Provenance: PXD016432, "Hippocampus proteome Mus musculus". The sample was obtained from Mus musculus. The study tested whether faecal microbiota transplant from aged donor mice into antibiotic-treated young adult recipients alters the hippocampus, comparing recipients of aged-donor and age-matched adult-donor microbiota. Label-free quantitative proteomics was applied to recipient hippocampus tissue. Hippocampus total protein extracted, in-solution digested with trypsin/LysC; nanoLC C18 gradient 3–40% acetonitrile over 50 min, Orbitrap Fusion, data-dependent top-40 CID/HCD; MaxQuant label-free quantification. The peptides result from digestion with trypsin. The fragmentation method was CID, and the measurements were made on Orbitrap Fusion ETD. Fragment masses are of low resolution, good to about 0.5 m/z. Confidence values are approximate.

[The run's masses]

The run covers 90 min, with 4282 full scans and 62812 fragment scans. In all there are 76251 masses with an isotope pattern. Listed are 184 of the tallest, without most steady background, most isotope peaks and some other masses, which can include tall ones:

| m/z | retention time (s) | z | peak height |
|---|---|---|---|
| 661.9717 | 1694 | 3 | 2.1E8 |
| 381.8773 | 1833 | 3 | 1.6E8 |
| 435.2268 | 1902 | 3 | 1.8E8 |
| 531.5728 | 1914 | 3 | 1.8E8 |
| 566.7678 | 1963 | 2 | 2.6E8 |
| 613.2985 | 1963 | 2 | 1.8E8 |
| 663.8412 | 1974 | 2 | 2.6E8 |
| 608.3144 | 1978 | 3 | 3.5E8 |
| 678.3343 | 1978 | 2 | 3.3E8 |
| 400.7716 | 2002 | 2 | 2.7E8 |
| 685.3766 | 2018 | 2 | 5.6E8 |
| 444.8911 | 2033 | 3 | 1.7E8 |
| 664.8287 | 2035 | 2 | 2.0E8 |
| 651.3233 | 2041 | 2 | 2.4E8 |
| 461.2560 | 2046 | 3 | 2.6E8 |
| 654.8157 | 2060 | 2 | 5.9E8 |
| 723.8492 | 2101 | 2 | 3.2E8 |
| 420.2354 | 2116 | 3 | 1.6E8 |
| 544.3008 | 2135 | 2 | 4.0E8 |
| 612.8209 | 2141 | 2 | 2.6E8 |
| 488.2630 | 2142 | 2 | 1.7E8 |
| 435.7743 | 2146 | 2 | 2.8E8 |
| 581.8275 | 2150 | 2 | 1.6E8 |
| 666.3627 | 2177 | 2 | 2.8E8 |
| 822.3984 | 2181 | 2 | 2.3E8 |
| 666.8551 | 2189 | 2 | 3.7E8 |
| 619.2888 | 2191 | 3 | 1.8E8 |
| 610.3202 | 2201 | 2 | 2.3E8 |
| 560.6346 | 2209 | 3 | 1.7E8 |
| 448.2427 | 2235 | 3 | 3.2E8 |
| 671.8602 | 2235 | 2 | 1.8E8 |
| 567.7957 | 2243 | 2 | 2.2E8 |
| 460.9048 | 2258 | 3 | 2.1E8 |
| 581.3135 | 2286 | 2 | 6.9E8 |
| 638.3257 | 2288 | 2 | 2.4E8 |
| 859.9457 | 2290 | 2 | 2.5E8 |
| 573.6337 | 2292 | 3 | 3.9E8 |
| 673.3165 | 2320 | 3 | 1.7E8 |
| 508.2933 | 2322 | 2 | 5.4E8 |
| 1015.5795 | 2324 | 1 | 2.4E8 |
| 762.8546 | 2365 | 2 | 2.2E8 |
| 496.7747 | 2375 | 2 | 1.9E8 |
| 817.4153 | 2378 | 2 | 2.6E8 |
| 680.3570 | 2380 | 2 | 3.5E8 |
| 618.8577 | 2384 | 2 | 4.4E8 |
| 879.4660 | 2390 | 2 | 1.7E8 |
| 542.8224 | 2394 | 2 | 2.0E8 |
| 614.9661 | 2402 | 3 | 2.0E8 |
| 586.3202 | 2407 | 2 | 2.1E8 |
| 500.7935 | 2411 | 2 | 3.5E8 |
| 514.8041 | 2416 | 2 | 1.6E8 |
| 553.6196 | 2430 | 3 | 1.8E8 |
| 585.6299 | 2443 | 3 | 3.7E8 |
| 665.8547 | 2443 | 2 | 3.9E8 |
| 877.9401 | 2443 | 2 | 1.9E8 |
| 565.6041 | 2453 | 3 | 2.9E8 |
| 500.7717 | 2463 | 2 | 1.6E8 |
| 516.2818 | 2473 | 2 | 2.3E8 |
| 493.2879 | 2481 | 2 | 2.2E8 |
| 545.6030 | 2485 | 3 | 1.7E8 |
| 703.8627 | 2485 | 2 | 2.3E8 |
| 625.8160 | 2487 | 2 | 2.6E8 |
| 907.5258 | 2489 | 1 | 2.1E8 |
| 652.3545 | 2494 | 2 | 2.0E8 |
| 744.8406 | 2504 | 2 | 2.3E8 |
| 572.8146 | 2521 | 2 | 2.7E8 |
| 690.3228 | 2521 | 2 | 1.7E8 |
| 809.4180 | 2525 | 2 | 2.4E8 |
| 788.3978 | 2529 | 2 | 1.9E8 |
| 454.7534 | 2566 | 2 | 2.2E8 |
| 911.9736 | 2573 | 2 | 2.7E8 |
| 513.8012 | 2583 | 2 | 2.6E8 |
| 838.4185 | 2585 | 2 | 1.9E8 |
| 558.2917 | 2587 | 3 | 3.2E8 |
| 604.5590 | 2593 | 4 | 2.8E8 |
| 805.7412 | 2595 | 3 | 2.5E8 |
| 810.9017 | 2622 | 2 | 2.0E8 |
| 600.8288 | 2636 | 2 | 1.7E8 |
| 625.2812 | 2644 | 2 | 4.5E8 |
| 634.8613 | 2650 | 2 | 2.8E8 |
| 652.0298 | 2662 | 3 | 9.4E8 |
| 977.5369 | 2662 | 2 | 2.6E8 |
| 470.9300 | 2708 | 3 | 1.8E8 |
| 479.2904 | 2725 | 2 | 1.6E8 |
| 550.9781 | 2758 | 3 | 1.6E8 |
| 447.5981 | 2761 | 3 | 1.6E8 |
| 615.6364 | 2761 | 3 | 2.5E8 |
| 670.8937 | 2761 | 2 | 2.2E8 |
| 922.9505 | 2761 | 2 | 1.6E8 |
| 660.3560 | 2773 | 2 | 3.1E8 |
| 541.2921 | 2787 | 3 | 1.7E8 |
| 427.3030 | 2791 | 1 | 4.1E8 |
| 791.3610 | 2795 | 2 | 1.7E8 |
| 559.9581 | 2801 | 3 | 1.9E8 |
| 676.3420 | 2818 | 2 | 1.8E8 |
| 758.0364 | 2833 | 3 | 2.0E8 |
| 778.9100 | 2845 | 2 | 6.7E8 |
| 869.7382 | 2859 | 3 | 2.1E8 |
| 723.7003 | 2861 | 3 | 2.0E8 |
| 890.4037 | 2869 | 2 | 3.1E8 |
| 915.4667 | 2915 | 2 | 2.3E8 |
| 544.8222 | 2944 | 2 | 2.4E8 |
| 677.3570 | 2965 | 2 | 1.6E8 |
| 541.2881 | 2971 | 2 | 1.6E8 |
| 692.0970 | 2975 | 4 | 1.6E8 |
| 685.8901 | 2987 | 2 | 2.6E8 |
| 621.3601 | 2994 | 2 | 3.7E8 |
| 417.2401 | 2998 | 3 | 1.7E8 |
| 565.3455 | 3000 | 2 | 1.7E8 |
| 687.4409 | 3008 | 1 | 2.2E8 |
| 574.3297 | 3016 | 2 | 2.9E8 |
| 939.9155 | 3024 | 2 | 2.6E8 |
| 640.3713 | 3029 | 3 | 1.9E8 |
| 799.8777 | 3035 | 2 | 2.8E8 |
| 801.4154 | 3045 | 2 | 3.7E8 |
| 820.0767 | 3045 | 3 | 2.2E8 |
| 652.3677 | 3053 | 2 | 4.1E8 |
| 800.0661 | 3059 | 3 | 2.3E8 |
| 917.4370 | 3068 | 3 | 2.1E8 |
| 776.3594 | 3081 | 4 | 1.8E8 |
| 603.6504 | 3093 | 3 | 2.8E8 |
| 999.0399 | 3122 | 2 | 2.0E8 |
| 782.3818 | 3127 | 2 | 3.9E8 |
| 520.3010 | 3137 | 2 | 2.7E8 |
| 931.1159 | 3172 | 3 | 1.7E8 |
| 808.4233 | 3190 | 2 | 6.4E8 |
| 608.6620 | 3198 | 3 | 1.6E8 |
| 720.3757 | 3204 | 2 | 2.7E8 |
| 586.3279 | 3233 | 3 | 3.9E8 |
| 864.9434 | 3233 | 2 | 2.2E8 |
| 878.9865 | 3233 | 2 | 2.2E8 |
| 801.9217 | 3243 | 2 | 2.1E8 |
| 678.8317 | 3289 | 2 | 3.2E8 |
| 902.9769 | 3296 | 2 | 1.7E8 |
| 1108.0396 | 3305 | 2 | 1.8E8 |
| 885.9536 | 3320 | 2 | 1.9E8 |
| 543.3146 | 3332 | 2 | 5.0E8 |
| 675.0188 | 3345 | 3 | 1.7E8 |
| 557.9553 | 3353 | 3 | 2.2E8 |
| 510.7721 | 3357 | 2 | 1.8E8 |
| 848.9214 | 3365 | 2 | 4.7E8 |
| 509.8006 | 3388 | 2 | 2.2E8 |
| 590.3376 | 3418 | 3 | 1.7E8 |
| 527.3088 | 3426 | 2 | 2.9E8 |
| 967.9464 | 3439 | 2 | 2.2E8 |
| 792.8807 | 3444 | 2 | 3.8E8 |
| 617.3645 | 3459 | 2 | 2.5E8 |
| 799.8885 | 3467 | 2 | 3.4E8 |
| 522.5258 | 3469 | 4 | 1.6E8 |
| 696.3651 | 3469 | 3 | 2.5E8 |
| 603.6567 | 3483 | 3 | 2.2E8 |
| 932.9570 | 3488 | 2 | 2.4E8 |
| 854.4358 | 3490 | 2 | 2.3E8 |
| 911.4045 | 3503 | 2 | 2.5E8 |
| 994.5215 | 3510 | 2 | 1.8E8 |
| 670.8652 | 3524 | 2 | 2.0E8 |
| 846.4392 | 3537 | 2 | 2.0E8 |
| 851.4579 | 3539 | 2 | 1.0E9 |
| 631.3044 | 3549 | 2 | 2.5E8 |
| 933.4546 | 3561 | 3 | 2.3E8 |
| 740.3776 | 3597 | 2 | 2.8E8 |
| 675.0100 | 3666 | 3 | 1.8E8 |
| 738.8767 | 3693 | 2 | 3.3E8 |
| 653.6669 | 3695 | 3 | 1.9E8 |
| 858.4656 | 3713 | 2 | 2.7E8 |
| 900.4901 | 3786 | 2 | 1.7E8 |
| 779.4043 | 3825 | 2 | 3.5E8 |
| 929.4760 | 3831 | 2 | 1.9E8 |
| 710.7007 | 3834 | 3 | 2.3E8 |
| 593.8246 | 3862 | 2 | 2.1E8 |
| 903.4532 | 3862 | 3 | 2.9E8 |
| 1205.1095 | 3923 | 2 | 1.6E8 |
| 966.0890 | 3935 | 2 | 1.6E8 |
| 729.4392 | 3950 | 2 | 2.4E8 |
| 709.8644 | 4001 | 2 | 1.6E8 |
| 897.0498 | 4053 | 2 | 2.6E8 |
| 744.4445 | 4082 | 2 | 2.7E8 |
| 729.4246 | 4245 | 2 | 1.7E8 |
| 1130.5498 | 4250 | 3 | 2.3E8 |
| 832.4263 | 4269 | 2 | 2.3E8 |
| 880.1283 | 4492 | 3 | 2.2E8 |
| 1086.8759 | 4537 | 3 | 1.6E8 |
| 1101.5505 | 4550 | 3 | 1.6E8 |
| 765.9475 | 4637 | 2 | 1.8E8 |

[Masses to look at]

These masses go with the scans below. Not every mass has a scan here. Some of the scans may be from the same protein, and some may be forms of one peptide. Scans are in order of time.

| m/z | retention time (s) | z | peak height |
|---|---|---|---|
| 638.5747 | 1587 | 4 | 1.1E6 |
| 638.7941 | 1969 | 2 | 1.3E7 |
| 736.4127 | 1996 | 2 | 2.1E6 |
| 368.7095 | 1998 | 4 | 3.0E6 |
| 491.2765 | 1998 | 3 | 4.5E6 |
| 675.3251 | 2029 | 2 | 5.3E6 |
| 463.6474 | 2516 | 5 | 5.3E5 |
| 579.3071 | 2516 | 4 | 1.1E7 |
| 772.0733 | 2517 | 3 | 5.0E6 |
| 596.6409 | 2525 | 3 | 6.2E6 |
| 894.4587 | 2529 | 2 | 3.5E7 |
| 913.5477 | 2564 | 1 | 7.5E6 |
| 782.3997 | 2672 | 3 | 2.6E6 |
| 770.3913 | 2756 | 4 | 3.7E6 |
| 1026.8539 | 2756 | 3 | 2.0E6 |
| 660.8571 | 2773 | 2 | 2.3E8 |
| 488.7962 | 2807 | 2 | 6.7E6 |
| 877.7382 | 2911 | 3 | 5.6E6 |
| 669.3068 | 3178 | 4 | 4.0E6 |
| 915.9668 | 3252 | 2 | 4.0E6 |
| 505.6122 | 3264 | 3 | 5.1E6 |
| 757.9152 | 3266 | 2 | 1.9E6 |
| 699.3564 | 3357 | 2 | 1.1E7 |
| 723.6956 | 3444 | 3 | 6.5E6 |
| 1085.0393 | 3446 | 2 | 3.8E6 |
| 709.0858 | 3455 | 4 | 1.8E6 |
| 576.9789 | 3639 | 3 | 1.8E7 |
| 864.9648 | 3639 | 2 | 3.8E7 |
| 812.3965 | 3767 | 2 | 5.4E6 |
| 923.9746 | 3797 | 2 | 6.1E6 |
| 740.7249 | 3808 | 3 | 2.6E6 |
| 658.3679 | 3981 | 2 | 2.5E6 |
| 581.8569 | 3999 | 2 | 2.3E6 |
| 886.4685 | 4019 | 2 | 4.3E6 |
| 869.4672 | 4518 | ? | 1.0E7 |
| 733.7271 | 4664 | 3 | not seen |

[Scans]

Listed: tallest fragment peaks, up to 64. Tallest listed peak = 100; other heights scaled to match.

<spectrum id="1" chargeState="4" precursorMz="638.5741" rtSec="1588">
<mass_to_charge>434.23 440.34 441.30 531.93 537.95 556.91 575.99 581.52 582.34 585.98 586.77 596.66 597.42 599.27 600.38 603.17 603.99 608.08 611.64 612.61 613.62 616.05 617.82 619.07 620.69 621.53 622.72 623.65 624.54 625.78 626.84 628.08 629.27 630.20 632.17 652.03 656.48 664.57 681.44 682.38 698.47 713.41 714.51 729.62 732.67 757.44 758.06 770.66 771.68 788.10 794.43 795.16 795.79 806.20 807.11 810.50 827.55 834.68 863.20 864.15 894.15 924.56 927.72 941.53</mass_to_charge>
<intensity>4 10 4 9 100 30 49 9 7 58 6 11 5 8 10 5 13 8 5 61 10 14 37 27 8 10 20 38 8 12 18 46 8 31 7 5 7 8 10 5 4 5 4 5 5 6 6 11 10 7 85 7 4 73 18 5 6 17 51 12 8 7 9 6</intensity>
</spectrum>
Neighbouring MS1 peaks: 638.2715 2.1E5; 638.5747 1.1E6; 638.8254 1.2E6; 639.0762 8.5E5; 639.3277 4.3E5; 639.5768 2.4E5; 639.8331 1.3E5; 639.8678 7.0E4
Fragment annotation:
* 600.38 = y11²⁺
* 664.57 = y12²⁺ +Q
* 757.44 = y14²⁺ +GE
* 806.20 = y15²⁺ +P
* 537.95 = y15³⁺
* 834.68 = y16²⁺ +G
* 556.91 = y16³⁺
* 863.20 = y17²⁺ +G
* 575.99 = y17³⁺
* 927.72 = y18²⁺ +E
* 794.43 = y23³⁺
* 599.27 = b5
* 698.47 = b6 +V
* 827.55 = b7 +E
* 941.53 = b9 +GG
* 612.61 = b12²⁺ +PGE
* 681.44 = b6-NH3
* 682.38 = b6-NH3 iso1
First choice: (+43.01)-QGKLEVEGGPGEQAQQKGEGKPEK
Estimated probability: 0.55
Lower-ranked matches: QGK(+43.01)LEVEGGPGEQAQQKGEGKPEK (confidence 0.15)
From: Transcription elongation factor A protein-like 5 (Tceal5, Q8CCT4), if the peptide is right

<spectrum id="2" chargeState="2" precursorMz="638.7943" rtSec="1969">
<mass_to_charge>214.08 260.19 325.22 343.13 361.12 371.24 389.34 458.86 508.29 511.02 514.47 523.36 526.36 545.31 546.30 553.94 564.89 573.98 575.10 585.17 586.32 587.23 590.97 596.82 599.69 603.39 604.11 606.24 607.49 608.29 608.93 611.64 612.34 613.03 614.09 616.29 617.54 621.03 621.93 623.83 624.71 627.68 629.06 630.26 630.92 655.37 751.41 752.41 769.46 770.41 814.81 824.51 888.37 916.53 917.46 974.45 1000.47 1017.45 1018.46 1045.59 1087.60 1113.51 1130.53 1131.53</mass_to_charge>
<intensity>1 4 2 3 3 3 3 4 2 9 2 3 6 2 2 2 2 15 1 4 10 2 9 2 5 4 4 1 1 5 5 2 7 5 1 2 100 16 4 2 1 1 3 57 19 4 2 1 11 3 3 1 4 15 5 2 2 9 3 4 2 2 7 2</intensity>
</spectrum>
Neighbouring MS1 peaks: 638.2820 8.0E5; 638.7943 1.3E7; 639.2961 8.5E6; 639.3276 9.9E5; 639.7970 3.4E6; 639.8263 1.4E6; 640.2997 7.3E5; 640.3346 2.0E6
Fragment annotation:
* 260.19 = y2 +LK
* 389.34 = y3 +E
* 526.36 = y4 +H
* 655.37 = y5 +E
* 769.46 = y6 +N
* 916.53 = y7 +F
* 458.86 = y7²⁺
* 1045.59 = y8 +E
* 523.36 = y8²⁺
* 573.98 = y9²⁺ +T
* 361.12 = b3 +(+43.01)-STE
* 888.37 = b7
* 1017.45 = b8 +E
* 1130.53 = b9 +L
* 371.24 = y3-H2O
* 343.13 = b3-H2O
* 1000.47 = b8-NH3
* 630.26 = parent-H2O²⁺
* 770.41 = y6 iso1
* 917.46 = y7 iso1
* 1018.46 = b8 iso1
* 1131.53 = b9 iso1
First choice: (+43.01)-STEFNEHELK
Estimated probability: 0.90
From: Visinin-like protein 1 (Vsnl1, P62761)

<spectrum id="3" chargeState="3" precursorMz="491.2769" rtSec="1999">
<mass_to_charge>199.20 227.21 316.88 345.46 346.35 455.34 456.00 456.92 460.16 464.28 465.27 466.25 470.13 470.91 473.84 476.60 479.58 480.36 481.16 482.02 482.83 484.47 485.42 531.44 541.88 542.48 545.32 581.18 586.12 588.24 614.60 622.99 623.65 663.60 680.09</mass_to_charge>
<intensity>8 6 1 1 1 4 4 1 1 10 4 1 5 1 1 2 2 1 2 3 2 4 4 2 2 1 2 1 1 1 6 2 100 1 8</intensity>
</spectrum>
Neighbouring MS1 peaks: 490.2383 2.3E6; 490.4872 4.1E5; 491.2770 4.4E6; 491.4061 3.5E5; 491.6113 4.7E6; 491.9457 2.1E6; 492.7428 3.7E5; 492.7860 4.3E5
Fragment annotation:
* 623.65 = y10²⁺
* 680.09 = y11²⁺ +I
* 227.21 = b2 +II
* 199.20 = a2
First choice: IIYIVHDEVKDK
Estimated probability: 0.90
From: Proteasome subunit alpha type-3 (Psma3, O70435)

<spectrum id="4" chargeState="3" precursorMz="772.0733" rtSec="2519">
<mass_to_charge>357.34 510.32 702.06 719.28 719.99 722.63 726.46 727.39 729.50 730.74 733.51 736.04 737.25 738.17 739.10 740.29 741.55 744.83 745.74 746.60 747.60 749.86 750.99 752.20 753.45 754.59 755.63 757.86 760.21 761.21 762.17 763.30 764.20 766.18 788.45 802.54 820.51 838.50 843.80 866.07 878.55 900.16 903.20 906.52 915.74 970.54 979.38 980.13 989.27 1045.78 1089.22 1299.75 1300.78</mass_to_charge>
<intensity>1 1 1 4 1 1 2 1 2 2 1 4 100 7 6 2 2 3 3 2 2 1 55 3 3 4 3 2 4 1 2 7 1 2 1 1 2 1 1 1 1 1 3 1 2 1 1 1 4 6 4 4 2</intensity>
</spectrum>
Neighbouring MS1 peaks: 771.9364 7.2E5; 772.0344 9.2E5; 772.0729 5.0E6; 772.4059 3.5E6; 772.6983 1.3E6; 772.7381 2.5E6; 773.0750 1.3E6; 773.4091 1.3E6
Fragment annotation:
* 903.20 = y15²⁺
* 989.27 = y17²⁺ +GD
* 1045.78 = y18²⁺ +I
* 1089.22 = y19²⁺ +S
First choice: HSIGDTKVPFC(+57.02)LQSC(+57.02)VKPLK
Estimated probability: 0.90
From: Glutaminase kidney isoform, mitochondrial (Gls, D3Z7P3)

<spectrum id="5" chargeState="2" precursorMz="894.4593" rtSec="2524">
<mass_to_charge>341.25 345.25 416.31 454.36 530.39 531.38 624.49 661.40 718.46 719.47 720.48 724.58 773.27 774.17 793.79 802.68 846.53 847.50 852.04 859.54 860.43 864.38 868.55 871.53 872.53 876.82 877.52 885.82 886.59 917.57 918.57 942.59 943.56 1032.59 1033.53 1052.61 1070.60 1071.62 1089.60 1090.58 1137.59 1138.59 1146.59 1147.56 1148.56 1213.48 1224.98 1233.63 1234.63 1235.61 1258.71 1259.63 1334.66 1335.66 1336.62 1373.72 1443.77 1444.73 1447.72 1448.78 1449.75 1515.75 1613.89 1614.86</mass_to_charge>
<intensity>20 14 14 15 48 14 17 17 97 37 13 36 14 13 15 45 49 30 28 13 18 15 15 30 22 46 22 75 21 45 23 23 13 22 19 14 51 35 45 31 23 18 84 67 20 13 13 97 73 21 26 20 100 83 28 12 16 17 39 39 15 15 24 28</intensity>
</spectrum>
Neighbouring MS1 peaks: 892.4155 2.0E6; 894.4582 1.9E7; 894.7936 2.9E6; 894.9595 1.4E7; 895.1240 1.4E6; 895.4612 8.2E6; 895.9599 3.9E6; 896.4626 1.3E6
Fragment annotation:
* 345.25 = y3 +AVR
* 416.31 = y4 +A
* 530.39 = y5 +N
* 661.40 = y6 +M
* 718.46 = y7 +G
* 846.53 = y8 +Q
* 917.57 = y9 +A
* 1032.59 = y10 +D
* 1089.60 = y11 +G
* 1146.59 = y12 +G
* 1233.63 = y13 +S
* 1334.66 = y14 +T
* 1447.72 = y15 +L
* 724.58 = y15²⁺
* 802.68 = y17²⁺ +GV
* 341.25 = b4
* 454.36 = b5 +L
* 871.53 = b10
* 942.59 = b11 +A
* 1070.60 = b12 +Q
* 1258.71 = b14 +GM
* 1443.77 = b16 +NA
* 1613.89 = b18 +AV
* 624.49 = b7-H2O
* 1052.61 = b12-H2O
* 885.82 = parent-H2O²⁺
* 531.38 = y5 iso1
* 719.47 = y7 iso1
* 847.50 = y8 iso1
* 918.57 = y9 iso1
* 943.56 = b11 iso1
* 1071.62 = b12 iso1
* 1090.58 = y11 iso1
* 1147.56 = y12 iso1
* 1234.63 = y13 iso1
* 1259.63 = b14 iso1
* 1335.66 = y14 iso1
* 1444.73 = b16 iso1
* 1448.78 = y15 iso1
* 1614.86 = b18 iso1
First choice: AIGVLTSGGDAQGMNAAVR
Estimated probability: 0.99
From: ATP-dependent 6-phosphofructokinase, platelet type (Pfkp, Q9WUA3) (or a close relative)

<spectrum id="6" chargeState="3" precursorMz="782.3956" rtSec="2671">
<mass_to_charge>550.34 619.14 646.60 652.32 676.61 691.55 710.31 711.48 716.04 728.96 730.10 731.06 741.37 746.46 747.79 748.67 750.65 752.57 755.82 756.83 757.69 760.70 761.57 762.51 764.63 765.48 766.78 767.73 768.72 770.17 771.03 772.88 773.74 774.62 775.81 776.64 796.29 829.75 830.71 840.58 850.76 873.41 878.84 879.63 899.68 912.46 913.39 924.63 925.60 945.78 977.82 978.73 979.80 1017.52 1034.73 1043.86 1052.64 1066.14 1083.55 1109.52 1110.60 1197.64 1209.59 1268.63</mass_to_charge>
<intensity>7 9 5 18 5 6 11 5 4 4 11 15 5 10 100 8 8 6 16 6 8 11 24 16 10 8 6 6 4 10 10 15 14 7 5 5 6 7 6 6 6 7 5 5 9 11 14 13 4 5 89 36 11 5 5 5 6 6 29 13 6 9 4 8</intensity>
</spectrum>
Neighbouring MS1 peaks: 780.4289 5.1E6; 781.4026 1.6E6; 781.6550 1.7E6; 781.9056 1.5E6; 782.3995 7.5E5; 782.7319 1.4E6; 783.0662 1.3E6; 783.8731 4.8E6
Fragment annotation:
* 646.60 = y6
* 761.57 = y7 +D
* 924.63 = y8 +Y
* 1052.64 = y9 +K
* 619.14 = y11²⁺ +PS
* 747.79 = y14²⁺ +SGN
* 1109.52 = b10
* 925.60 = y8 iso1
* 1110.60 = b10 iso1
First choice: FGDRVEFSGNPSKYDVSVTLK
Estimated probability: 0.90
From: Sodium channel regulatory subunit beta-2 (Scn2b, Q56A07)

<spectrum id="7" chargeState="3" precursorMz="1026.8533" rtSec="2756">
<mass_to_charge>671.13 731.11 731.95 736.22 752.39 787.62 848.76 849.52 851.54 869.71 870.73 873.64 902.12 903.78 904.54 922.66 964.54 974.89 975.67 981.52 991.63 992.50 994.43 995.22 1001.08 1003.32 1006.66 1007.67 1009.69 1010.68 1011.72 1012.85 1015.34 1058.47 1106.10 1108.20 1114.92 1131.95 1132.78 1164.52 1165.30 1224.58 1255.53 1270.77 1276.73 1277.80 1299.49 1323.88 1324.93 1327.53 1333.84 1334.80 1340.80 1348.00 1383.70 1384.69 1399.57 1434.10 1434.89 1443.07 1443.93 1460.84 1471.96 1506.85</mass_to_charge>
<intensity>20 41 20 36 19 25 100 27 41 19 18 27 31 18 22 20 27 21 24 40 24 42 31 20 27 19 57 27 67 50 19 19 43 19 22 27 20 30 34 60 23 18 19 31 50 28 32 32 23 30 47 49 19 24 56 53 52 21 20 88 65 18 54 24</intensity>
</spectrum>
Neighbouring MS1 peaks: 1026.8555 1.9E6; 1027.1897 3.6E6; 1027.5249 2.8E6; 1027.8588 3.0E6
Fragment annotation:
* 851.54 = y8
* 922.66 = y9 +A
* 1009.69 = y10 +S
* 1276.73 = y13 +PGL
* 1333.84 = y14 +G
* 736.22 = y15²⁺ +H
* 848.76 = y17²⁺ +PQ
* 994.43 = y19²⁺ +YQ
* 1058.47 = y20²⁺ +Q
* 1164.52 = y22²⁺ +LV
* 1327.53 = y26²⁺
* 1399.57 = y28²⁺ +GS
* 1443.07 = y29²⁺ +S
* 981.52 = y30³⁺ +G
* 752.39 = b9
* 964.54 = b11 +LV
* 1383.70 = b14 +QYQ
* 873.64 = b17²⁺ +PQH
* 902.12 = b18²⁺ +G
* 1114.92 = b23²⁺
* 1348.00 = b28²⁺
* 991.63 = y10-H2O
* 1255.53 = b13 or b26²⁺
* 1010.68 = y10 iso1
* 1277.80 = y13 iso1
* 1384.69 = b14 iso1
First choice: HGSGSGGPDLVQYQPQHGPGLSAPQGLAPLR
Estimated probability: 0.99
From: Protein bassoon (Bsn, O88737)

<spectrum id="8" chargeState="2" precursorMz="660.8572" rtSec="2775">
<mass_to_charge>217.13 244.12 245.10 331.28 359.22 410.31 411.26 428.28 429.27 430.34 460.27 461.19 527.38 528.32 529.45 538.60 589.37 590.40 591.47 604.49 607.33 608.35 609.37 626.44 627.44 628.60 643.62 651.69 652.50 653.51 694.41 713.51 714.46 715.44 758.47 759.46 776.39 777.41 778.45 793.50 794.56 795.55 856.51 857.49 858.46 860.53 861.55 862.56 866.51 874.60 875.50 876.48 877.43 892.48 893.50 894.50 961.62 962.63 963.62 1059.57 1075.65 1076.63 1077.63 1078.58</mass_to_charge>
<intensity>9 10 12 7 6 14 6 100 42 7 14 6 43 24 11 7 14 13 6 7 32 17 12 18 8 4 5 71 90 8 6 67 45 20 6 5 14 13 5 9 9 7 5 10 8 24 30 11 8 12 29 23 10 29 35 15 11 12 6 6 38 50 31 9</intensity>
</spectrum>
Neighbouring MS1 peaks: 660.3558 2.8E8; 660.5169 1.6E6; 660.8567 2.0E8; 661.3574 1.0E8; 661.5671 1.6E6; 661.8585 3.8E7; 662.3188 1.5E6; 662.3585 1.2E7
Fragment annotation:
* 244.12 = y2 +PK
* 428.28 = y4 +PS
* 527.38 = y5 +V
* 626.44 = y6 +V
* 713.51 = y7 +S
* 860.53 = y8 +F
* 961.62 = y9 +T
* 1075.65 = y10 +N
* 245.10 = b2 +IM
* 359.22 = b3 +N
* 460.27 = b4 +T
* 607.33 = b5 +F
* 694.41 = b6 +S
* 793.50 = b7 +V
* 892.48 = b8 +V
* 1076.63 = b10 +PS
* 410.31 = y4-H2O
* 589.37 = b5-H2O
* 776.39 = b7-NH3
* 874.60 = b8-H2O
* 875.50 = b8-NH3
* 1059.57 = b10-NH3
* 217.13 = a2
* 651.69 = parent-H2O²⁺
* 627.44 = y6 iso1
* 1077.63 = b10 iso1
First choice: IMNTFSVVPSPK at M+1
Estimated probability: 0.90
Lower-ranked matches: TTQNLRM(+15.99)TIAR (confidence 0.05)
From: Tubulin beta-4B chain (Tubb4b, P68372) (or a close relative)

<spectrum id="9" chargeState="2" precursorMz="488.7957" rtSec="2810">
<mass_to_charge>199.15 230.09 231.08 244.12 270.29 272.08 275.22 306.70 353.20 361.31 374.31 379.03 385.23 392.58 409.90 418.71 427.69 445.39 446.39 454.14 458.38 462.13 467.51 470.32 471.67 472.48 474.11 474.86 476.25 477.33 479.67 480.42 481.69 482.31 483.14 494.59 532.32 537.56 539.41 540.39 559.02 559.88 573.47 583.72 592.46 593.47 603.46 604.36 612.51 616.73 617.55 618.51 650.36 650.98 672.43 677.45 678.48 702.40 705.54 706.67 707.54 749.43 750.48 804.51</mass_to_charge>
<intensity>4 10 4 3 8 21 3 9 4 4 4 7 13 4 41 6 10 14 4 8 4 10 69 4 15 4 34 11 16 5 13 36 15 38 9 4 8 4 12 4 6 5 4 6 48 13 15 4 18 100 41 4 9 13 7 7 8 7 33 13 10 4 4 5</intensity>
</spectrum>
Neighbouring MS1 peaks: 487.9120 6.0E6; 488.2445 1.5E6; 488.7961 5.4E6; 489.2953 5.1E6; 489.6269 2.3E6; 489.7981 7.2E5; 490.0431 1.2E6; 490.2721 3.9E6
Fragment annotation:
* 275.22 = y2 +KK
* 374.31 = y3 +V
* 445.39 = y4 +A
* 592.46 = y5 +F
* 705.54 = y6 +I
* 409.90 = y7²⁺ +I
* 272.08 = b2 +(+43.01)-DI
* 385.23 = b3 +I
* 532.32 = b4 +F
* 603.46 = b5 +A
* 702.40 = b6 +V
* 244.12 = a2
* 479.67 = parent-H2O²⁺
* 446.39 = y4 iso1
* 593.47 = y5 iso1
* 604.36 = b5 iso1
* 706.67 = y6 iso1
First choice: (+43.01)-DIIFAVKK
Estimated probability: 0.80
From: Pyruvate dehydrogenase E1 component subunit beta, mitochondrial (Pdhb, Q9D051), if the peptide is right

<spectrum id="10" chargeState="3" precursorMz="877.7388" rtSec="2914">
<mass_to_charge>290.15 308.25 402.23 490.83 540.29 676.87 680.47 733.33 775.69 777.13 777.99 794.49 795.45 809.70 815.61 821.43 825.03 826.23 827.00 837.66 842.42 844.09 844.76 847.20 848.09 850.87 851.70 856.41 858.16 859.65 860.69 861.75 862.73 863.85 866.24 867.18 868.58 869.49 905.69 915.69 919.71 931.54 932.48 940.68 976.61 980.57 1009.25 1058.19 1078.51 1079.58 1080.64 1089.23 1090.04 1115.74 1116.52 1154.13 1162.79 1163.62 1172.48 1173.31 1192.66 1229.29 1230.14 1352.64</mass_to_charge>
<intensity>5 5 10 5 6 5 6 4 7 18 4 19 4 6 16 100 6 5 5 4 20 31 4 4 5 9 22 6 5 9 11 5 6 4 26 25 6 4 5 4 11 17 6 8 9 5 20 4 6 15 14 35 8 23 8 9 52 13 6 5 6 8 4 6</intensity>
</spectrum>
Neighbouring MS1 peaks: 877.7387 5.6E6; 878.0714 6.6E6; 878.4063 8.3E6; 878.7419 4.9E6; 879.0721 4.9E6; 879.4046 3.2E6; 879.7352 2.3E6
Fragment annotation:
* 402.23 = y3 +NLR
* 680.47 = y5 +YD
* 794.49 = y6 +N
* 931.54 = y7 +H
* 1078.51 = y8 +F
* 1192.66 = y9 +N
* 1352.64 = y10 +C(+57.02)
* 676.87 = y10²⁺
* 733.33 = y11²⁺ +L
* 777.13 = y12²⁺ +S
* 940.68 = y15²⁺ +DLV
* 1009.25 = y16²⁺ +H
* 1089.23 = y17²⁺ +C(+57.02)
* 1162.79 = y18²⁺ +F
* 821.43 = y19³⁺ +H
* 308.25 = b3 +GIH
* 980.57 = b8
* 490.83 = b8²⁺
* 1079.58 = b9 +V
* 850.87 = b14²⁺
* 919.71 = b15²⁺ +H
* 976.61 = b16²⁺ +N
* 1058.19 = b17²⁺ +Y
* 1115.74 = b18²⁺ +D
* 1172.48 = b19²⁺ +N
* 1229.29 = b20²⁺ +L
* 290.15 = b3-H2O
* 795.45 = y6 iso1
* 932.48 = y7 iso1
First choice: GIHFC(+57.02)HDLVSLC(+57.02)NFHNYDNLR
Estimated probability: 0.99
From: Glutaminase kidney isoform, mitochondrial (Gls, D3Z7P3)

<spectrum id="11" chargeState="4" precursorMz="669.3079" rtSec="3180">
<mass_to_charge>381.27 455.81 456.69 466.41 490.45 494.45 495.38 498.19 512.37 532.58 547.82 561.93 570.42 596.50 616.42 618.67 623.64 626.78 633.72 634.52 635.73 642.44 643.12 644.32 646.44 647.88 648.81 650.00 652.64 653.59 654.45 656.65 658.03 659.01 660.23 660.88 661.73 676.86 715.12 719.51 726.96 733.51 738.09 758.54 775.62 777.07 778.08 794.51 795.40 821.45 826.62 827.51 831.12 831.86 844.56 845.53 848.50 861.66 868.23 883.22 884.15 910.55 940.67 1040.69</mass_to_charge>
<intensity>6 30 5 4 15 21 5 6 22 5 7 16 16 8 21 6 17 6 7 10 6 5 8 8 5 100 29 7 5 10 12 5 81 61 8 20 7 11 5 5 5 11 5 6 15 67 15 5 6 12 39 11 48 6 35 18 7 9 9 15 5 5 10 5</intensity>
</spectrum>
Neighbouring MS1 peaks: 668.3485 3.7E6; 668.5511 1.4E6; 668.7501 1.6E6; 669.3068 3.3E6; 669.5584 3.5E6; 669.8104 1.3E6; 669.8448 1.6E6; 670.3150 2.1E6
Against scan 10, this peptide measures about 43.01 Da heavier. Recurring here: scan 10's y6, y10²⁺, y11²⁺, y12²⁺ and y15²⁺.
Fragment annotation:
* 794.51 = y6
* 676.86 = y10²⁺
* 733.51 = y11²⁺ +L
* 777.07 = y12²⁺ +S
* 826.62 = y13²⁺ +V
* 883.22 = y14²⁺ +L
* 940.67 = y15²⁺ +D
* 775.62 = y18³⁺ +FC(+57.02)H
* 498.19 = b4
* 658.03 = b5 +C(+57.02)
* 795.40 = b6 +H
* 910.55 = b7 +D
* 455.81 = b7²⁺
* 561.93 = b9²⁺ +LV
* 512.37 = b8²⁺ or y12-H2O³⁺
First choice: (+43.01)-GIHFC(+57.02)HDLVSLC(+57.02)NFHNYDNLR
Estimated probability: 0.75
From: Glutaminase kidney isoform, mitochondrial (Gls, D3Z7P3), if the peptide is right

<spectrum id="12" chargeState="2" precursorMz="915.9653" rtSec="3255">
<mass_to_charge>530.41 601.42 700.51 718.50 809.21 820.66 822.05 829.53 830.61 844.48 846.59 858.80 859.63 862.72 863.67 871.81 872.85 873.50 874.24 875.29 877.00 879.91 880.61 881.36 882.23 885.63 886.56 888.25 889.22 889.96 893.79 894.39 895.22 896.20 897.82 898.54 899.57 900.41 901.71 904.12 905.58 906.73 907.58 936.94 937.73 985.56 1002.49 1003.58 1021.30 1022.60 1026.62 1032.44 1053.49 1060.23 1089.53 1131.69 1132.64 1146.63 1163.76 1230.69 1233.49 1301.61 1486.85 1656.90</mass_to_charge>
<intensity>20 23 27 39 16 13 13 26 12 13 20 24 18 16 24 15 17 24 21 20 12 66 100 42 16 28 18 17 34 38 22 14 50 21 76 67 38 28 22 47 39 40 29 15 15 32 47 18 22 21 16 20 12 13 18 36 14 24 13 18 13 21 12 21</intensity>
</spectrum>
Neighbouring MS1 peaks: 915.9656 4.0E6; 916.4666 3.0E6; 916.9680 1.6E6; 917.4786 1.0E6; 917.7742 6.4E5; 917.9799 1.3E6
Relative to scan 5, this peptide measures about 43.01 Da heavier. Shared peaks include that scan's y5, y7, y8, y10, y11, y12 and y13. Shifted by that mass: scan 5's b11 to 985.56, b14 to 1301.61, b16 to 1486.85, b18 to 1656.90.
Fragment annotation:
* 530.41 = y5
* 718.50 = y7 +GM
* 846.59 = y8 +Q
* 1032.44 = y10 +DA
* 1089.53 = y11 +G
* 1146.63 = y12 +G
* 1233.49 = y13 +S
* 985.56 = b11
* 1301.61 = b14 +QGM
* 1486.85 = b16 +NA
* 1656.90 = b18 +AV
* 700.51 = y7-H2O
* 829.53 = y8-NH3
* 906.73 = parent-H2O²⁺
* 830.61 = y8-NH3 iso1
First choice: (+43.01)-AIGVLTSGGDAQGMNAAVR
Estimated probability: 0.80
From: ATP-dependent 6-phosphofructokinase, platelet type (Pfkp, Q9WUA3) (or a close relative), if the peptide is right

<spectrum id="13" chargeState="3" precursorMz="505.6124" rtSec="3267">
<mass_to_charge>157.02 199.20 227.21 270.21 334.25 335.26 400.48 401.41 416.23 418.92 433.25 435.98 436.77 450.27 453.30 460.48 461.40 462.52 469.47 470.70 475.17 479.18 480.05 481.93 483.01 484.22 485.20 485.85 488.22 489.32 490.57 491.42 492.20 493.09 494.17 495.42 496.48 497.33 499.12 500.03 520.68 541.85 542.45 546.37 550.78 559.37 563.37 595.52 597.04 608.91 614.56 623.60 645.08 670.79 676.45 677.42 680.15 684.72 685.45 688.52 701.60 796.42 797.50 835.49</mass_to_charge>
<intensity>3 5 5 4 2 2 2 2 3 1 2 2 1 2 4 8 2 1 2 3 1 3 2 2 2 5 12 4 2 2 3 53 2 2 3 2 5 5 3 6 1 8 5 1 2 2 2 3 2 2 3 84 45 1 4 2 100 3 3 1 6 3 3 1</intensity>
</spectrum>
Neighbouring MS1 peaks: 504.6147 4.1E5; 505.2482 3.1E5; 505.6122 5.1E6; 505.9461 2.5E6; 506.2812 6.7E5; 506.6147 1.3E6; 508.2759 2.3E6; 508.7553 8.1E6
Compared with scan 3, this peptide measures about 43.01 Da heavier. Shared peaks include that scan's y10²⁺ and y11²⁺. Shifted by that mass: that scan's b2 to 270.21.
Fragment annotation:
* 489.32 = y4
* 485.20 = y8²⁺
* 541.85 = y9²⁺ +I
* 623.60 = y10²⁺ +Y
* 680.15 = y11²⁺ +I
* 157.02 = b1 +(+43.01)-I
* 270.21 = b2 +I
* 645.08 = b5 +YIV
* 563.37 = b9²⁺
First choice: (+43.01)-IIYIVHDEVKDK
Estimated probability: 0.85
From: Proteasome subunit alpha type-3 (Psma3, O70435)

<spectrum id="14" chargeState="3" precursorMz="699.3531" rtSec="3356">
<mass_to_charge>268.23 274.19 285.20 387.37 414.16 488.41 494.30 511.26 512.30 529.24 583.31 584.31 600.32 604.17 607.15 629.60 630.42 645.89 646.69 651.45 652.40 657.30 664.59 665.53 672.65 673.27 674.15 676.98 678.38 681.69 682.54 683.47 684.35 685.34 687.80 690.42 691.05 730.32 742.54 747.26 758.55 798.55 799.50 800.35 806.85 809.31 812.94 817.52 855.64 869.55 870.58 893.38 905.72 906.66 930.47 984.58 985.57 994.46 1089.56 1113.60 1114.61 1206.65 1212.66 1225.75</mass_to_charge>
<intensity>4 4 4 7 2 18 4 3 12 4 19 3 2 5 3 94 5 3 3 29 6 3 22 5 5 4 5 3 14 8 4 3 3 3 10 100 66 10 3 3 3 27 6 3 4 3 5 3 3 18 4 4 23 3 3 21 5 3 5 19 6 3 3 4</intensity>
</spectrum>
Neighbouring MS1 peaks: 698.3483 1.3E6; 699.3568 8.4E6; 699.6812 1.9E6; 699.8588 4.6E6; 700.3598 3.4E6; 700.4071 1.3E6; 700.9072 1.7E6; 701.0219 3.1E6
Fragment annotation: no assignments
First choice: not identified

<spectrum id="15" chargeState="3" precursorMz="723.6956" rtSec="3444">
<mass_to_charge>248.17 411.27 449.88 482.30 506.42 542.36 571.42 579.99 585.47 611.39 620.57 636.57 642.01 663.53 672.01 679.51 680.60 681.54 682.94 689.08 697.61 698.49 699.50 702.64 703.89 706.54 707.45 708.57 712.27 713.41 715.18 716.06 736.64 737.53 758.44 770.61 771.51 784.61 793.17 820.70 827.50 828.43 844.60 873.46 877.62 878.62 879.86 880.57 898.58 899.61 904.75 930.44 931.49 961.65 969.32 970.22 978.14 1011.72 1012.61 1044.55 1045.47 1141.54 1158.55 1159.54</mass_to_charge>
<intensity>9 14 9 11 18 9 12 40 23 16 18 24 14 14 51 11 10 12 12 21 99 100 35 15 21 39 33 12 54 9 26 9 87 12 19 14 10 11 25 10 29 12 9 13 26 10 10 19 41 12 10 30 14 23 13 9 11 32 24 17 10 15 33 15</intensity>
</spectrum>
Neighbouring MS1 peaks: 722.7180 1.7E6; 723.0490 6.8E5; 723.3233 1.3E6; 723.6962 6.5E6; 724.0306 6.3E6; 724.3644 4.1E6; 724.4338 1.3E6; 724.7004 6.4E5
Fragment annotation:
* 248.17 = y2 +TK
* 411.27 = y3 +Y
* 482.30 = y4 +A
* 611.39 = y5 +E
* 758.44 = y6 +F
* 873.46 = y7 +D
* 930.44 = y8 +G
* 1044.55 = y9 +N
* 1158.55 = y10 +N
* 579.99 = y10²⁺
* 636.57 = y11²⁺ +I
* 672.01 = y12²⁺ +A
* 736.64 = y13²⁺ +E
* 793.17 = y14²⁺ +I
* 978.14 = y17²⁺ +EQL
* 585.47 = b5
* 698.49 = b6 +I
* 827.50 = b7 +E
* 898.58 = b8 +A
* 1011.72 = b9 +I
* 506.42 = b9²⁺
* 620.57 = b11²⁺ +NN
* 706.54 = b13²⁺ +GD
* 844.60 = b15²⁺ +FE
* 961.65 = b17²⁺ +AY
* 1141.54 = y10-NH3
* 697.61 = b13-H2O²⁺
* 699.50 = b6 iso1
* 828.43 = b7 iso1
* 899.61 = b8 iso1
* 931.49 = y8 iso1
* 1012.61 = b9 iso1
* 1045.47 = y9 iso1
* 1159.54 = y10 iso1
First choice: ITEQLIEAINNGDFEAYTK
Estimated probability: 0.99
From: Calcium/calmodulin-dependent protein kinase type II subunit gamma (Camk2g, Q923T9)

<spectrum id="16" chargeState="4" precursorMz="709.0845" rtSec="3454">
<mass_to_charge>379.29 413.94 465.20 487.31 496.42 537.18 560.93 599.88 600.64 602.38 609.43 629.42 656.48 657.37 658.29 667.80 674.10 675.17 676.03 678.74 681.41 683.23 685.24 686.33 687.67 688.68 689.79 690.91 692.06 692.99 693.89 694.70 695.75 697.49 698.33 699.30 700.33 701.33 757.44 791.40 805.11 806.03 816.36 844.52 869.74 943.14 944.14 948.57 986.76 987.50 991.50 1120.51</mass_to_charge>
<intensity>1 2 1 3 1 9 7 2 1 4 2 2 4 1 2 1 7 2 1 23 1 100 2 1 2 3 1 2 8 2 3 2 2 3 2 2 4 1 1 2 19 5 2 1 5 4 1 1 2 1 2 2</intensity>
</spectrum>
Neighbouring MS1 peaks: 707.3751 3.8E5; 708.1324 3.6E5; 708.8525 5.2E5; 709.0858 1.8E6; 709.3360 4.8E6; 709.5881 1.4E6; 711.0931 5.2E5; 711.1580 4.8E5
Fragment annotation:
* 656.48 = b6
* 674.10 = b12²⁺
* 657.37 = b6 iso1
First choice: IC(+57.02)DPGLTSFEPEALGNLVEGMDFH(+57.02)K
Estimated probability: 0.15
Lower-ranked matches: IC(+57.02)DPGLTSFEPEALGNLVEGM(+57.02)DFHK (confidence 0.15)
From: Calcium/calmodulin-dependent protein kinase type II subunit gamma (Camk2g, Q923T9), if the peptide is right

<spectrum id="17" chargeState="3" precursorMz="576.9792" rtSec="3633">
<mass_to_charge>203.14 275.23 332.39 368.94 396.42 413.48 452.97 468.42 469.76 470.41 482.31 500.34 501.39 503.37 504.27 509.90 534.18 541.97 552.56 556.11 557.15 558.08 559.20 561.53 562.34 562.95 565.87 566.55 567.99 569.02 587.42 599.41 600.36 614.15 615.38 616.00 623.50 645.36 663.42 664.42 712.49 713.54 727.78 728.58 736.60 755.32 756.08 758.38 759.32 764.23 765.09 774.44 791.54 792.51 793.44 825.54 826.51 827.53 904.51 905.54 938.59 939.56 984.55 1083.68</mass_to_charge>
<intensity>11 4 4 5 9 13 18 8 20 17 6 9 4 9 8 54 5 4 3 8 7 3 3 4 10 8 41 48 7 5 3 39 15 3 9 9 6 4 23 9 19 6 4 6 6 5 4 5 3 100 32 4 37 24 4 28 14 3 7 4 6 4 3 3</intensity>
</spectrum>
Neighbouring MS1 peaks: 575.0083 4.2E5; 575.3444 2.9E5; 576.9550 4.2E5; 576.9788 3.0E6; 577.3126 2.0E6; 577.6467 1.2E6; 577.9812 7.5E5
Fragment annotation:
* 275.23 = y2 +QK
* 503.37 = y4 +DI
* 663.42 = y5 +C(+57.02)
* 332.39 = y5²⁺
* 791.54 = y6 +Q
* 396.42 = y6²⁺
* 904.51 = y7 +L
* 452.97 = y7²⁺
* 565.87 = y9²⁺ +LL
* 615.38 = y10²⁺ +V
* 764.23 = y13²⁺ +PSI
* 203.14 = b2 +SD
* 500.34 = b5 +PSI
* 599.41 = b6 +V
* 712.49 = b7 +L
* 825.54 = b8 +L
* 413.48 = b8²⁺
* 938.59 = b9 +L
* 469.76 = b9²⁺
* 645.36 = y5-H2O
* 774.44 = y6-NH3
* 482.31 = b5-H2O
* 501.39 = b5 iso1
* 600.36 = b6 iso1
* 664.42 = y5 iso1
* 713.54 = b7 iso1
* 792.51 = y6 iso1
* 826.51 = b8 iso1
* 905.54 = y7 iso1
* 939.56 = b9 iso1
First choice: SDPSIVLLLQC(+57.02)DIQK
Estimated probability: 0.99
From: Visinin-like protein 1 (Vsnl1, P62761)

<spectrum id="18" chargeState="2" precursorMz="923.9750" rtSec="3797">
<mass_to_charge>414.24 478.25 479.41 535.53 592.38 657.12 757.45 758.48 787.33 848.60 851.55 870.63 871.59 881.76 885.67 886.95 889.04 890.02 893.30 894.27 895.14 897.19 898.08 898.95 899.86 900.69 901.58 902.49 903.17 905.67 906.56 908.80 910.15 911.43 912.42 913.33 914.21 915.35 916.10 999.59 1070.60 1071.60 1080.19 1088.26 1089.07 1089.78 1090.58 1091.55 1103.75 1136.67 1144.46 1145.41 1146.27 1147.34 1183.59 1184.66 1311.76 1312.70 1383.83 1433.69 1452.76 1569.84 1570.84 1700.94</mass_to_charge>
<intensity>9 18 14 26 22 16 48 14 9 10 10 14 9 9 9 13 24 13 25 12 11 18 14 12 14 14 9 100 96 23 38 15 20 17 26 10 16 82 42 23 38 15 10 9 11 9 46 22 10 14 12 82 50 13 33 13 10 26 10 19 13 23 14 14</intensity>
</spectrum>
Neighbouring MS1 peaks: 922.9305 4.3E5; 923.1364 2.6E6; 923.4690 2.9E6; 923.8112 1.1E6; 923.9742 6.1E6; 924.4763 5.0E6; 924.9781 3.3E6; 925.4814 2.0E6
Fragment annotation:
* 848.60 = y8
* 1090.58 = y10 +IE
* 1433.69 = y13 +PMD
* 414.24 = b3 +(+43.01)-TIR
* 757.45 = b6 +PMD
* 870.63 = b7 +I
* 999.59 = b8 +E
* 1070.60 = b9 +A
* 1183.59 = b10 +I
* 592.38 = b10²⁺
* 1312.70 = b11 +E
* 657.12 = b11²⁺
* 1383.83 = b12 +A
* 1569.84 = b14 +SV
* 1700.94 = b15 +M
* 1452.76 = b13-H2O
* 915.35 = parent-H2O²⁺
* 758.48 = b6 iso1
* 871.59 = b7 iso1
* 1071.60 = b9 iso1
* 1091.55 = y10 iso1
* 1184.66 = b10 iso1
* 1570.84 = b14 iso1
First choice: (+43.01)-TIRPMDIEAIEASVMK
Estimated probability: 0.55
From: Pyruvate dehydrogenase E1 component subunit beta, mitochondrial (Pdhb, Q9D051), if the peptide is right

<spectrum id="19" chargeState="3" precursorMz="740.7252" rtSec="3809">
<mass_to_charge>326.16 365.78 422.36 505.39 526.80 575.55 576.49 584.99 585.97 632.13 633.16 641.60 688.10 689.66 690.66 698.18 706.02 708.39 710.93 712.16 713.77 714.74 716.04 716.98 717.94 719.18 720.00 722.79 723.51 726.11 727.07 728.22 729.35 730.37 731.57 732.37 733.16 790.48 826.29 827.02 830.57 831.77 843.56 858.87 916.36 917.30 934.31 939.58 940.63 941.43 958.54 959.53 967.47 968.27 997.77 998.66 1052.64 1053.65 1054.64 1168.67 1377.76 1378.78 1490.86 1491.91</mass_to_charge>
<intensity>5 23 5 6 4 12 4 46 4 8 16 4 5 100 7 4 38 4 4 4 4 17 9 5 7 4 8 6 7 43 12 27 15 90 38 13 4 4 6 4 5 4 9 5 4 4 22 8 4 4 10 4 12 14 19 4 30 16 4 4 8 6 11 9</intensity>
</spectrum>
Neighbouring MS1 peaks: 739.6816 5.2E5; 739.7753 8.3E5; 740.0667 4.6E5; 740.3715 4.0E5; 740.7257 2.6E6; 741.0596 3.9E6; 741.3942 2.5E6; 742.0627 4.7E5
Fragment annotation:
* 730.37 = y6
* 365.78 = y6²⁺
* 843.56 = y7 +I
* 422.36 = y7²⁺
* 958.54 = y8 +D
* 1168.67 = y10 +PL
* 584.99 = y10²⁺
* 641.60 = y11²⁺ +L
* 706.02 = y12²⁺ +E
* 997.77 = y17²⁺
* 939.58 = b8
* 1052.64 = b9 +L
* 526.80 = b9²⁺
* 575.55 = b10²⁺ +P
* 632.13 = b11²⁺ +L
* 1377.76 = b12 +D
* 689.66 = b12²⁺
* 1490.86 = b13 +I
* 633.16 = y5 or y11-NH3²⁺
* 731.57 = y6 iso1
* 940.63 = b8 iso1
* 959.53 = y8 iso1
* 1053.65 = b9 iso1
* 1378.78 = b12 iso1
* 1491.91 = b13 iso1
First choice: ILLDAHFELPLDIPEEEAR
Estimated probability: 0.99
From: Protein unc-13 homolog A (Unc13a, Q4KUS2)

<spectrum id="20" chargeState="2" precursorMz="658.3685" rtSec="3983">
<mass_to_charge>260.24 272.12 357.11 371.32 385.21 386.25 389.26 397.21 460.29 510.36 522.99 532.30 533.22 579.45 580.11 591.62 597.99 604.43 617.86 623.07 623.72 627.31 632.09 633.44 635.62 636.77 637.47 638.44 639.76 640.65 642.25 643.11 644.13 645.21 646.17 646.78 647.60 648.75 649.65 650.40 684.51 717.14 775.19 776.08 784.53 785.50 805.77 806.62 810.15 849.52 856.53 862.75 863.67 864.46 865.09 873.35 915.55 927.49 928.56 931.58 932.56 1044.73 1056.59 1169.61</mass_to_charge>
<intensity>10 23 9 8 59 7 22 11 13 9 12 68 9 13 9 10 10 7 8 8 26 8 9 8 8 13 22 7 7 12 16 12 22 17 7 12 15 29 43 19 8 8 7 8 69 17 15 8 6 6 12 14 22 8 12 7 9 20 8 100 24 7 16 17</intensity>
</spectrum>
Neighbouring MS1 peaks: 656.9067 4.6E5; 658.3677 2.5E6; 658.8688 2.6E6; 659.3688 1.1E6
Fragment annotation:
* 260.24 = y2 +LK
* 389.26 = y3 +E
* 460.29 = y4 +A
* 784.53 = y7 +QPV
* 931.58 = y8 +F
* 1044.73 = y9 +L
* 522.99 = y9²⁺
* 579.45 = y10²⁺ +L
* 272.12 = b2 +(+43.01)-DL
* 385.21 = b3 +L
* 532.30 = b4 +F
* 856.53 = b7 +QPV
* 927.49 = b8 +A
* 1056.59 = b9 +E
* 1169.61 = b10 +L
* 642.25 = b5-H2O
* 649.65 = parent-H2O²⁺
* 386.25 = b3 iso1
* 533.22 = b4 iso1
* 785.50 = y7 iso1
* 928.56 = b8 iso1
* 932.56 = y8 iso1
First choice: (+43.01)-DLLFQPVAELK
Estimated probability: 0.90
From: ATP-dependent 6-phosphofructokinase, platelet type (Pfkp, Q9WUA3)

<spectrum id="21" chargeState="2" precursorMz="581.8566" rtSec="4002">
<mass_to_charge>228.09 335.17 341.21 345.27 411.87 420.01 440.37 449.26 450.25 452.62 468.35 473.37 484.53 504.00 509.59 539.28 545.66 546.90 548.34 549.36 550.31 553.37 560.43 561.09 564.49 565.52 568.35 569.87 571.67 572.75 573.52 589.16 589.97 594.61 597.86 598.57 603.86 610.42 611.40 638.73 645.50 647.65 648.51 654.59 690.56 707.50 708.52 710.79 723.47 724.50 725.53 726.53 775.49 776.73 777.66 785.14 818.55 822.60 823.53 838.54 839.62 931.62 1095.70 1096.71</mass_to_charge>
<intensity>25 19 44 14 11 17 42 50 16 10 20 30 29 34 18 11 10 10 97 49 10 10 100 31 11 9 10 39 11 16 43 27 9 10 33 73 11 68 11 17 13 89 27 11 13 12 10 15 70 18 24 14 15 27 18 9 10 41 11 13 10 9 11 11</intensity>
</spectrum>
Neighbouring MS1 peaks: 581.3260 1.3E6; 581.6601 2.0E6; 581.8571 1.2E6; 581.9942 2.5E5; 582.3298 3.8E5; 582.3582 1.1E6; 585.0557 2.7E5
Fragment annotation:
* 345.27 = y3 +LGR
* 473.37 = y4 +Q
* 610.42 = y5 +H
* 723.47 = y6 +L
* 822.60 = y7 +V
* 411.87 = y7²⁺
* 468.35 = y8²⁺ +L
* 504.00 = y9²⁺ +A
* 228.09 = b2 +(+43.01)-LA
* 341.21 = b3 +L
* 440.37 = b4 +V
* 553.37 = b5 +L
* 690.56 = b6 +H
* 818.55 = b7 +Q
* 931.62 = b8 +L
* 611.40 = y5 iso1
* 724.50 = y6 iso1
* 823.53 = y7 iso1
First choice: (+43.01)-LALVLHQLGR
Estimated probability: 0.85
From: Tetratricopeptide repeat protein 7B (Ttc7b, E9Q6P5)

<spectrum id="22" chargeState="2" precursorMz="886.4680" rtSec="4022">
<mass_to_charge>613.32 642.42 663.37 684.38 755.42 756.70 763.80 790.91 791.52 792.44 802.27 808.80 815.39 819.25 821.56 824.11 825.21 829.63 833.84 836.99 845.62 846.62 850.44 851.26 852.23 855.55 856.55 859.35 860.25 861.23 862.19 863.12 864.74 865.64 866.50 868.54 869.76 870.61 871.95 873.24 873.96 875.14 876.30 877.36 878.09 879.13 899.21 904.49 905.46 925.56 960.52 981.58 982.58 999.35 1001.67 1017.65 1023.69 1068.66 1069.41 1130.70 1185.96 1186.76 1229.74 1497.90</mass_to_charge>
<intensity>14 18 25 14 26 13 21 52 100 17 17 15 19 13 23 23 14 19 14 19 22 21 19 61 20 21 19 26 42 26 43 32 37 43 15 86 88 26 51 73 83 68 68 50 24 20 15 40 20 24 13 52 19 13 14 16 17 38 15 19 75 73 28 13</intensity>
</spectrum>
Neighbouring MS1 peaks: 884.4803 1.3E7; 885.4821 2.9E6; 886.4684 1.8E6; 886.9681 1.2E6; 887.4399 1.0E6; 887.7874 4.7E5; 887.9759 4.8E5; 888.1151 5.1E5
Compared with scan 17, this peptide measures about 43.01 Da heavier. Shared peaks include that scan's y5, y6 and y7. Shifted by that mass: scan 17's b6 to 642.42, b7 to 755.42, b8 to 868.54, b9 to 981.58.
Fragment annotation:
* 663.37 = y5
* 791.52 = y6 +Q
* 904.49 = y7 +L
* 1017.65 = y8 +L
* 1130.70 = y9 +L
* 1229.74 = y10 +V
* 821.56 = y14²⁺
* 642.42 = b6
* 755.42 = b7 +L
* 868.54 = b8 +L
* 981.58 = b9 +L
* 1497.90 = b13
* 850.44 = b8-H2O
* 792.44 = y6 iso1
* 905.46 = y7 iso1
* 982.58 = b9 iso1
First choice: (+43.01)-SDPSIVLLLQC(+57.02)DIQK
Estimated probability: 0.85
From: Visinin-like protein 1 (Vsnl1, P62761)

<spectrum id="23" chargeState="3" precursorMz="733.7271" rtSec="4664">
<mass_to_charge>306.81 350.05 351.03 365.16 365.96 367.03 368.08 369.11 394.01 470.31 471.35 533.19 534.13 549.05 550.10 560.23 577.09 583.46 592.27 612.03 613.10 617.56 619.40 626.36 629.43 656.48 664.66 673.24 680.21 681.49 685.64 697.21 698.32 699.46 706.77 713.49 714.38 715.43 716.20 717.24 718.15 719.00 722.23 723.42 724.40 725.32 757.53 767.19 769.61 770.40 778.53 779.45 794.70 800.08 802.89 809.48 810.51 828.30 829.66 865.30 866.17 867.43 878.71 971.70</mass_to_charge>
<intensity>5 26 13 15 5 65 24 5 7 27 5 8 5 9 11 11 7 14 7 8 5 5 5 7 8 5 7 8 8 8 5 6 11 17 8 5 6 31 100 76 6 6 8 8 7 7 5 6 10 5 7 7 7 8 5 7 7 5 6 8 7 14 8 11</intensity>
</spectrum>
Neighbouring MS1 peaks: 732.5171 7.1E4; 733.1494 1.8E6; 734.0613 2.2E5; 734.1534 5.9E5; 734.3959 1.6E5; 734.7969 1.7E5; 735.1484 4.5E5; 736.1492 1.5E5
Fragment annotation:
* 470.31 = y4
* 583.46 = y5 +L
* 769.61 = y6 +W
* 664.66 = y11²⁺
* 778.53 = y13²⁺ +LD
* 878.71 = y15²⁺ +TV
* 971.70 = y16²⁺ +W
* 757.53 = b6
* 716.20 = b12²⁺
* 626.36 = b5-H2O
* 800.08 = b13-H2O²⁺
* 471.35 = y4 iso1
First choice: (+43.01)-TLWTVLDAIDQMWLPVVR
Estimated probability: 0.35
From: Phosphoglycerate mutase 1 (Pgam1, Q9DBJ1), if the peptide is right

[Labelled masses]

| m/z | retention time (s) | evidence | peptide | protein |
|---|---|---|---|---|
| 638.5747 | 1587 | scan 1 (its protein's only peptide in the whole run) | (+43.01)-QGKLEVEGGPGEQAQQKGEGKPEK (uncertain) | Tceal5, if the peptide is right (rests on one peptide) |
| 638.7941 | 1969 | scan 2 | (+43.01)-STEFNEHELK | Vsnl1 |
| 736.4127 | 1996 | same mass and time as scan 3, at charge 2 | IIYIVHDEVKDK | Psma3 |
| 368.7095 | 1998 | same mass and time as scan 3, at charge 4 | IIYIVHDEVKDK | Psma3 |
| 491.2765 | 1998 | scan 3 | IIYIVHDEVKDK | Psma3 |
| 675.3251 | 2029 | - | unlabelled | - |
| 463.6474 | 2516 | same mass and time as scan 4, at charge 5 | HSIGDTKVPFC(+57.02)LQSC(+57.02)VKPLK | Gls |
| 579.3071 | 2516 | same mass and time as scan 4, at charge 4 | HSIGDTKVPFC(+57.02)LQSC(+57.02)VKPLK | Gls |
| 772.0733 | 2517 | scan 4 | HSIGDTKVPFC(+57.02)LQSC(+57.02)VKPLK | Gls |
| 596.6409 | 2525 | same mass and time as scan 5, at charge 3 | AIGVLTSGGDAQGMNAAVR | Pfkp (or a close relative) |
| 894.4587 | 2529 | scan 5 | AIGVLTSGGDAQGMNAAVR | Pfkp (or a close relative) |
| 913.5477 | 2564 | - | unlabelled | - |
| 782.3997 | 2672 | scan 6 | FGDRVEFSGNPSKYDVSVTLK | Scn2b |
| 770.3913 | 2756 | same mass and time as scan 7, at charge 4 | HGSGSGGPDLVQYQPQHGPGLSAPQGLAPLR | Bsn |
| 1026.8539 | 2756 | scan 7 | HGSGSGGPDLVQYQPQHGPGLSAPQGLAPLR | Bsn |
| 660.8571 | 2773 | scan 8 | IMNTFSVVPSPK at M+1 | Tubb4b (or a close relative) |
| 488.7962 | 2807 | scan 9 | (+43.01)-DIIFAVKK (uncertain) | Pdhb, if the peptide is right |
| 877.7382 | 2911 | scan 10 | GIHFC(+57.02)HDLVSLC(+57.02)NFHNYDNLR | Gls |
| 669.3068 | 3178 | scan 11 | (+43.01)-GIHFC(+57.02)HDLVSLC(+57.02)NFHNYDNLR (uncertain) | Gls, if the peptide is right |
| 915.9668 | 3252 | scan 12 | (+43.01)-AIGVLTSGGDAQGMNAAVR (uncertain) | Pfkp (or a close relative), if the peptide is right |
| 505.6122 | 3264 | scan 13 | (+43.01)-IIYIVHDEVKDK | Psma3 |
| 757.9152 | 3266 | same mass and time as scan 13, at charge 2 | (+43.01)-IIYIVHDEVKDK | Psma3 |
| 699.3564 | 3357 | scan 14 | unlabelled | - |
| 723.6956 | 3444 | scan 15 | ITEQLIEAINNGDFEAYTK | Camk2g |
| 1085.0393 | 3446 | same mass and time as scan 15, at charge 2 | ITEQLIEAINNGDFEAYTK | Camk2g |
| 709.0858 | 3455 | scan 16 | IC(+57.02)DPGLTSFEPEALGNLVEGMDFH(+57.02)K (only a guess) | Camk2g, if the peptide is right |
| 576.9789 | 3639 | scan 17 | SDPSIVLLLQC(+57.02)DIQK | Vsnl1 |
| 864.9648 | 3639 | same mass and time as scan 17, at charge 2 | SDPSIVLLLQC(+57.02)DIQK | Vsnl1 |
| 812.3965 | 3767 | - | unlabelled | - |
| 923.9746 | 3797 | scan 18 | (+43.01)-TIRPMDIEAIEASVMK (uncertain) | Pdhb, if the peptide is right |
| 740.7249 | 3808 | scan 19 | ILLDAHFELPLDIPEEEAR | Unc13a |
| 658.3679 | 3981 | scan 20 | (+43.01)-DLLFQPVAELK | Pfkp |
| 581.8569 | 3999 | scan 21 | (+43.01)-LALVLHQLGR | Ttc7b |
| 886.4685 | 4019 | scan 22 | (+43.01)-SDPSIVLLLQC(+57.02)DIQK | Vsnl1 |
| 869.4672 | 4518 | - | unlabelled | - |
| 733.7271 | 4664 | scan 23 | (+43.01)-TLWTVLDAIDQMWLPVVR (only a guess) | Pgam1, if the peptide is right |

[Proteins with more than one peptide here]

- Scans 2, 17 and 22: 2 peptides of Visinin-like protein 1 (Vsnl1, P62761). These scans cover residues 19-28 and 177-191 of its 191 residues.
- Scans 4 and 10: 2 peptides of Glutaminase kidney isoform, mitochondrial (Gls, D3Z7P3). These scans cover residues 278-297 and 519-539 of its 674 residues. Scan 11 may belong here too.
- Scans 5 and 20: 2 peptides of ATP-dependent 6-phosphofructokinase, platelet type (Pfkp, Q9WUA3). These scans cover residues 25-43 and 725-735 of its 784 residues. 1 of the peptides could also come from a close relative. Scan 12 may belong here too.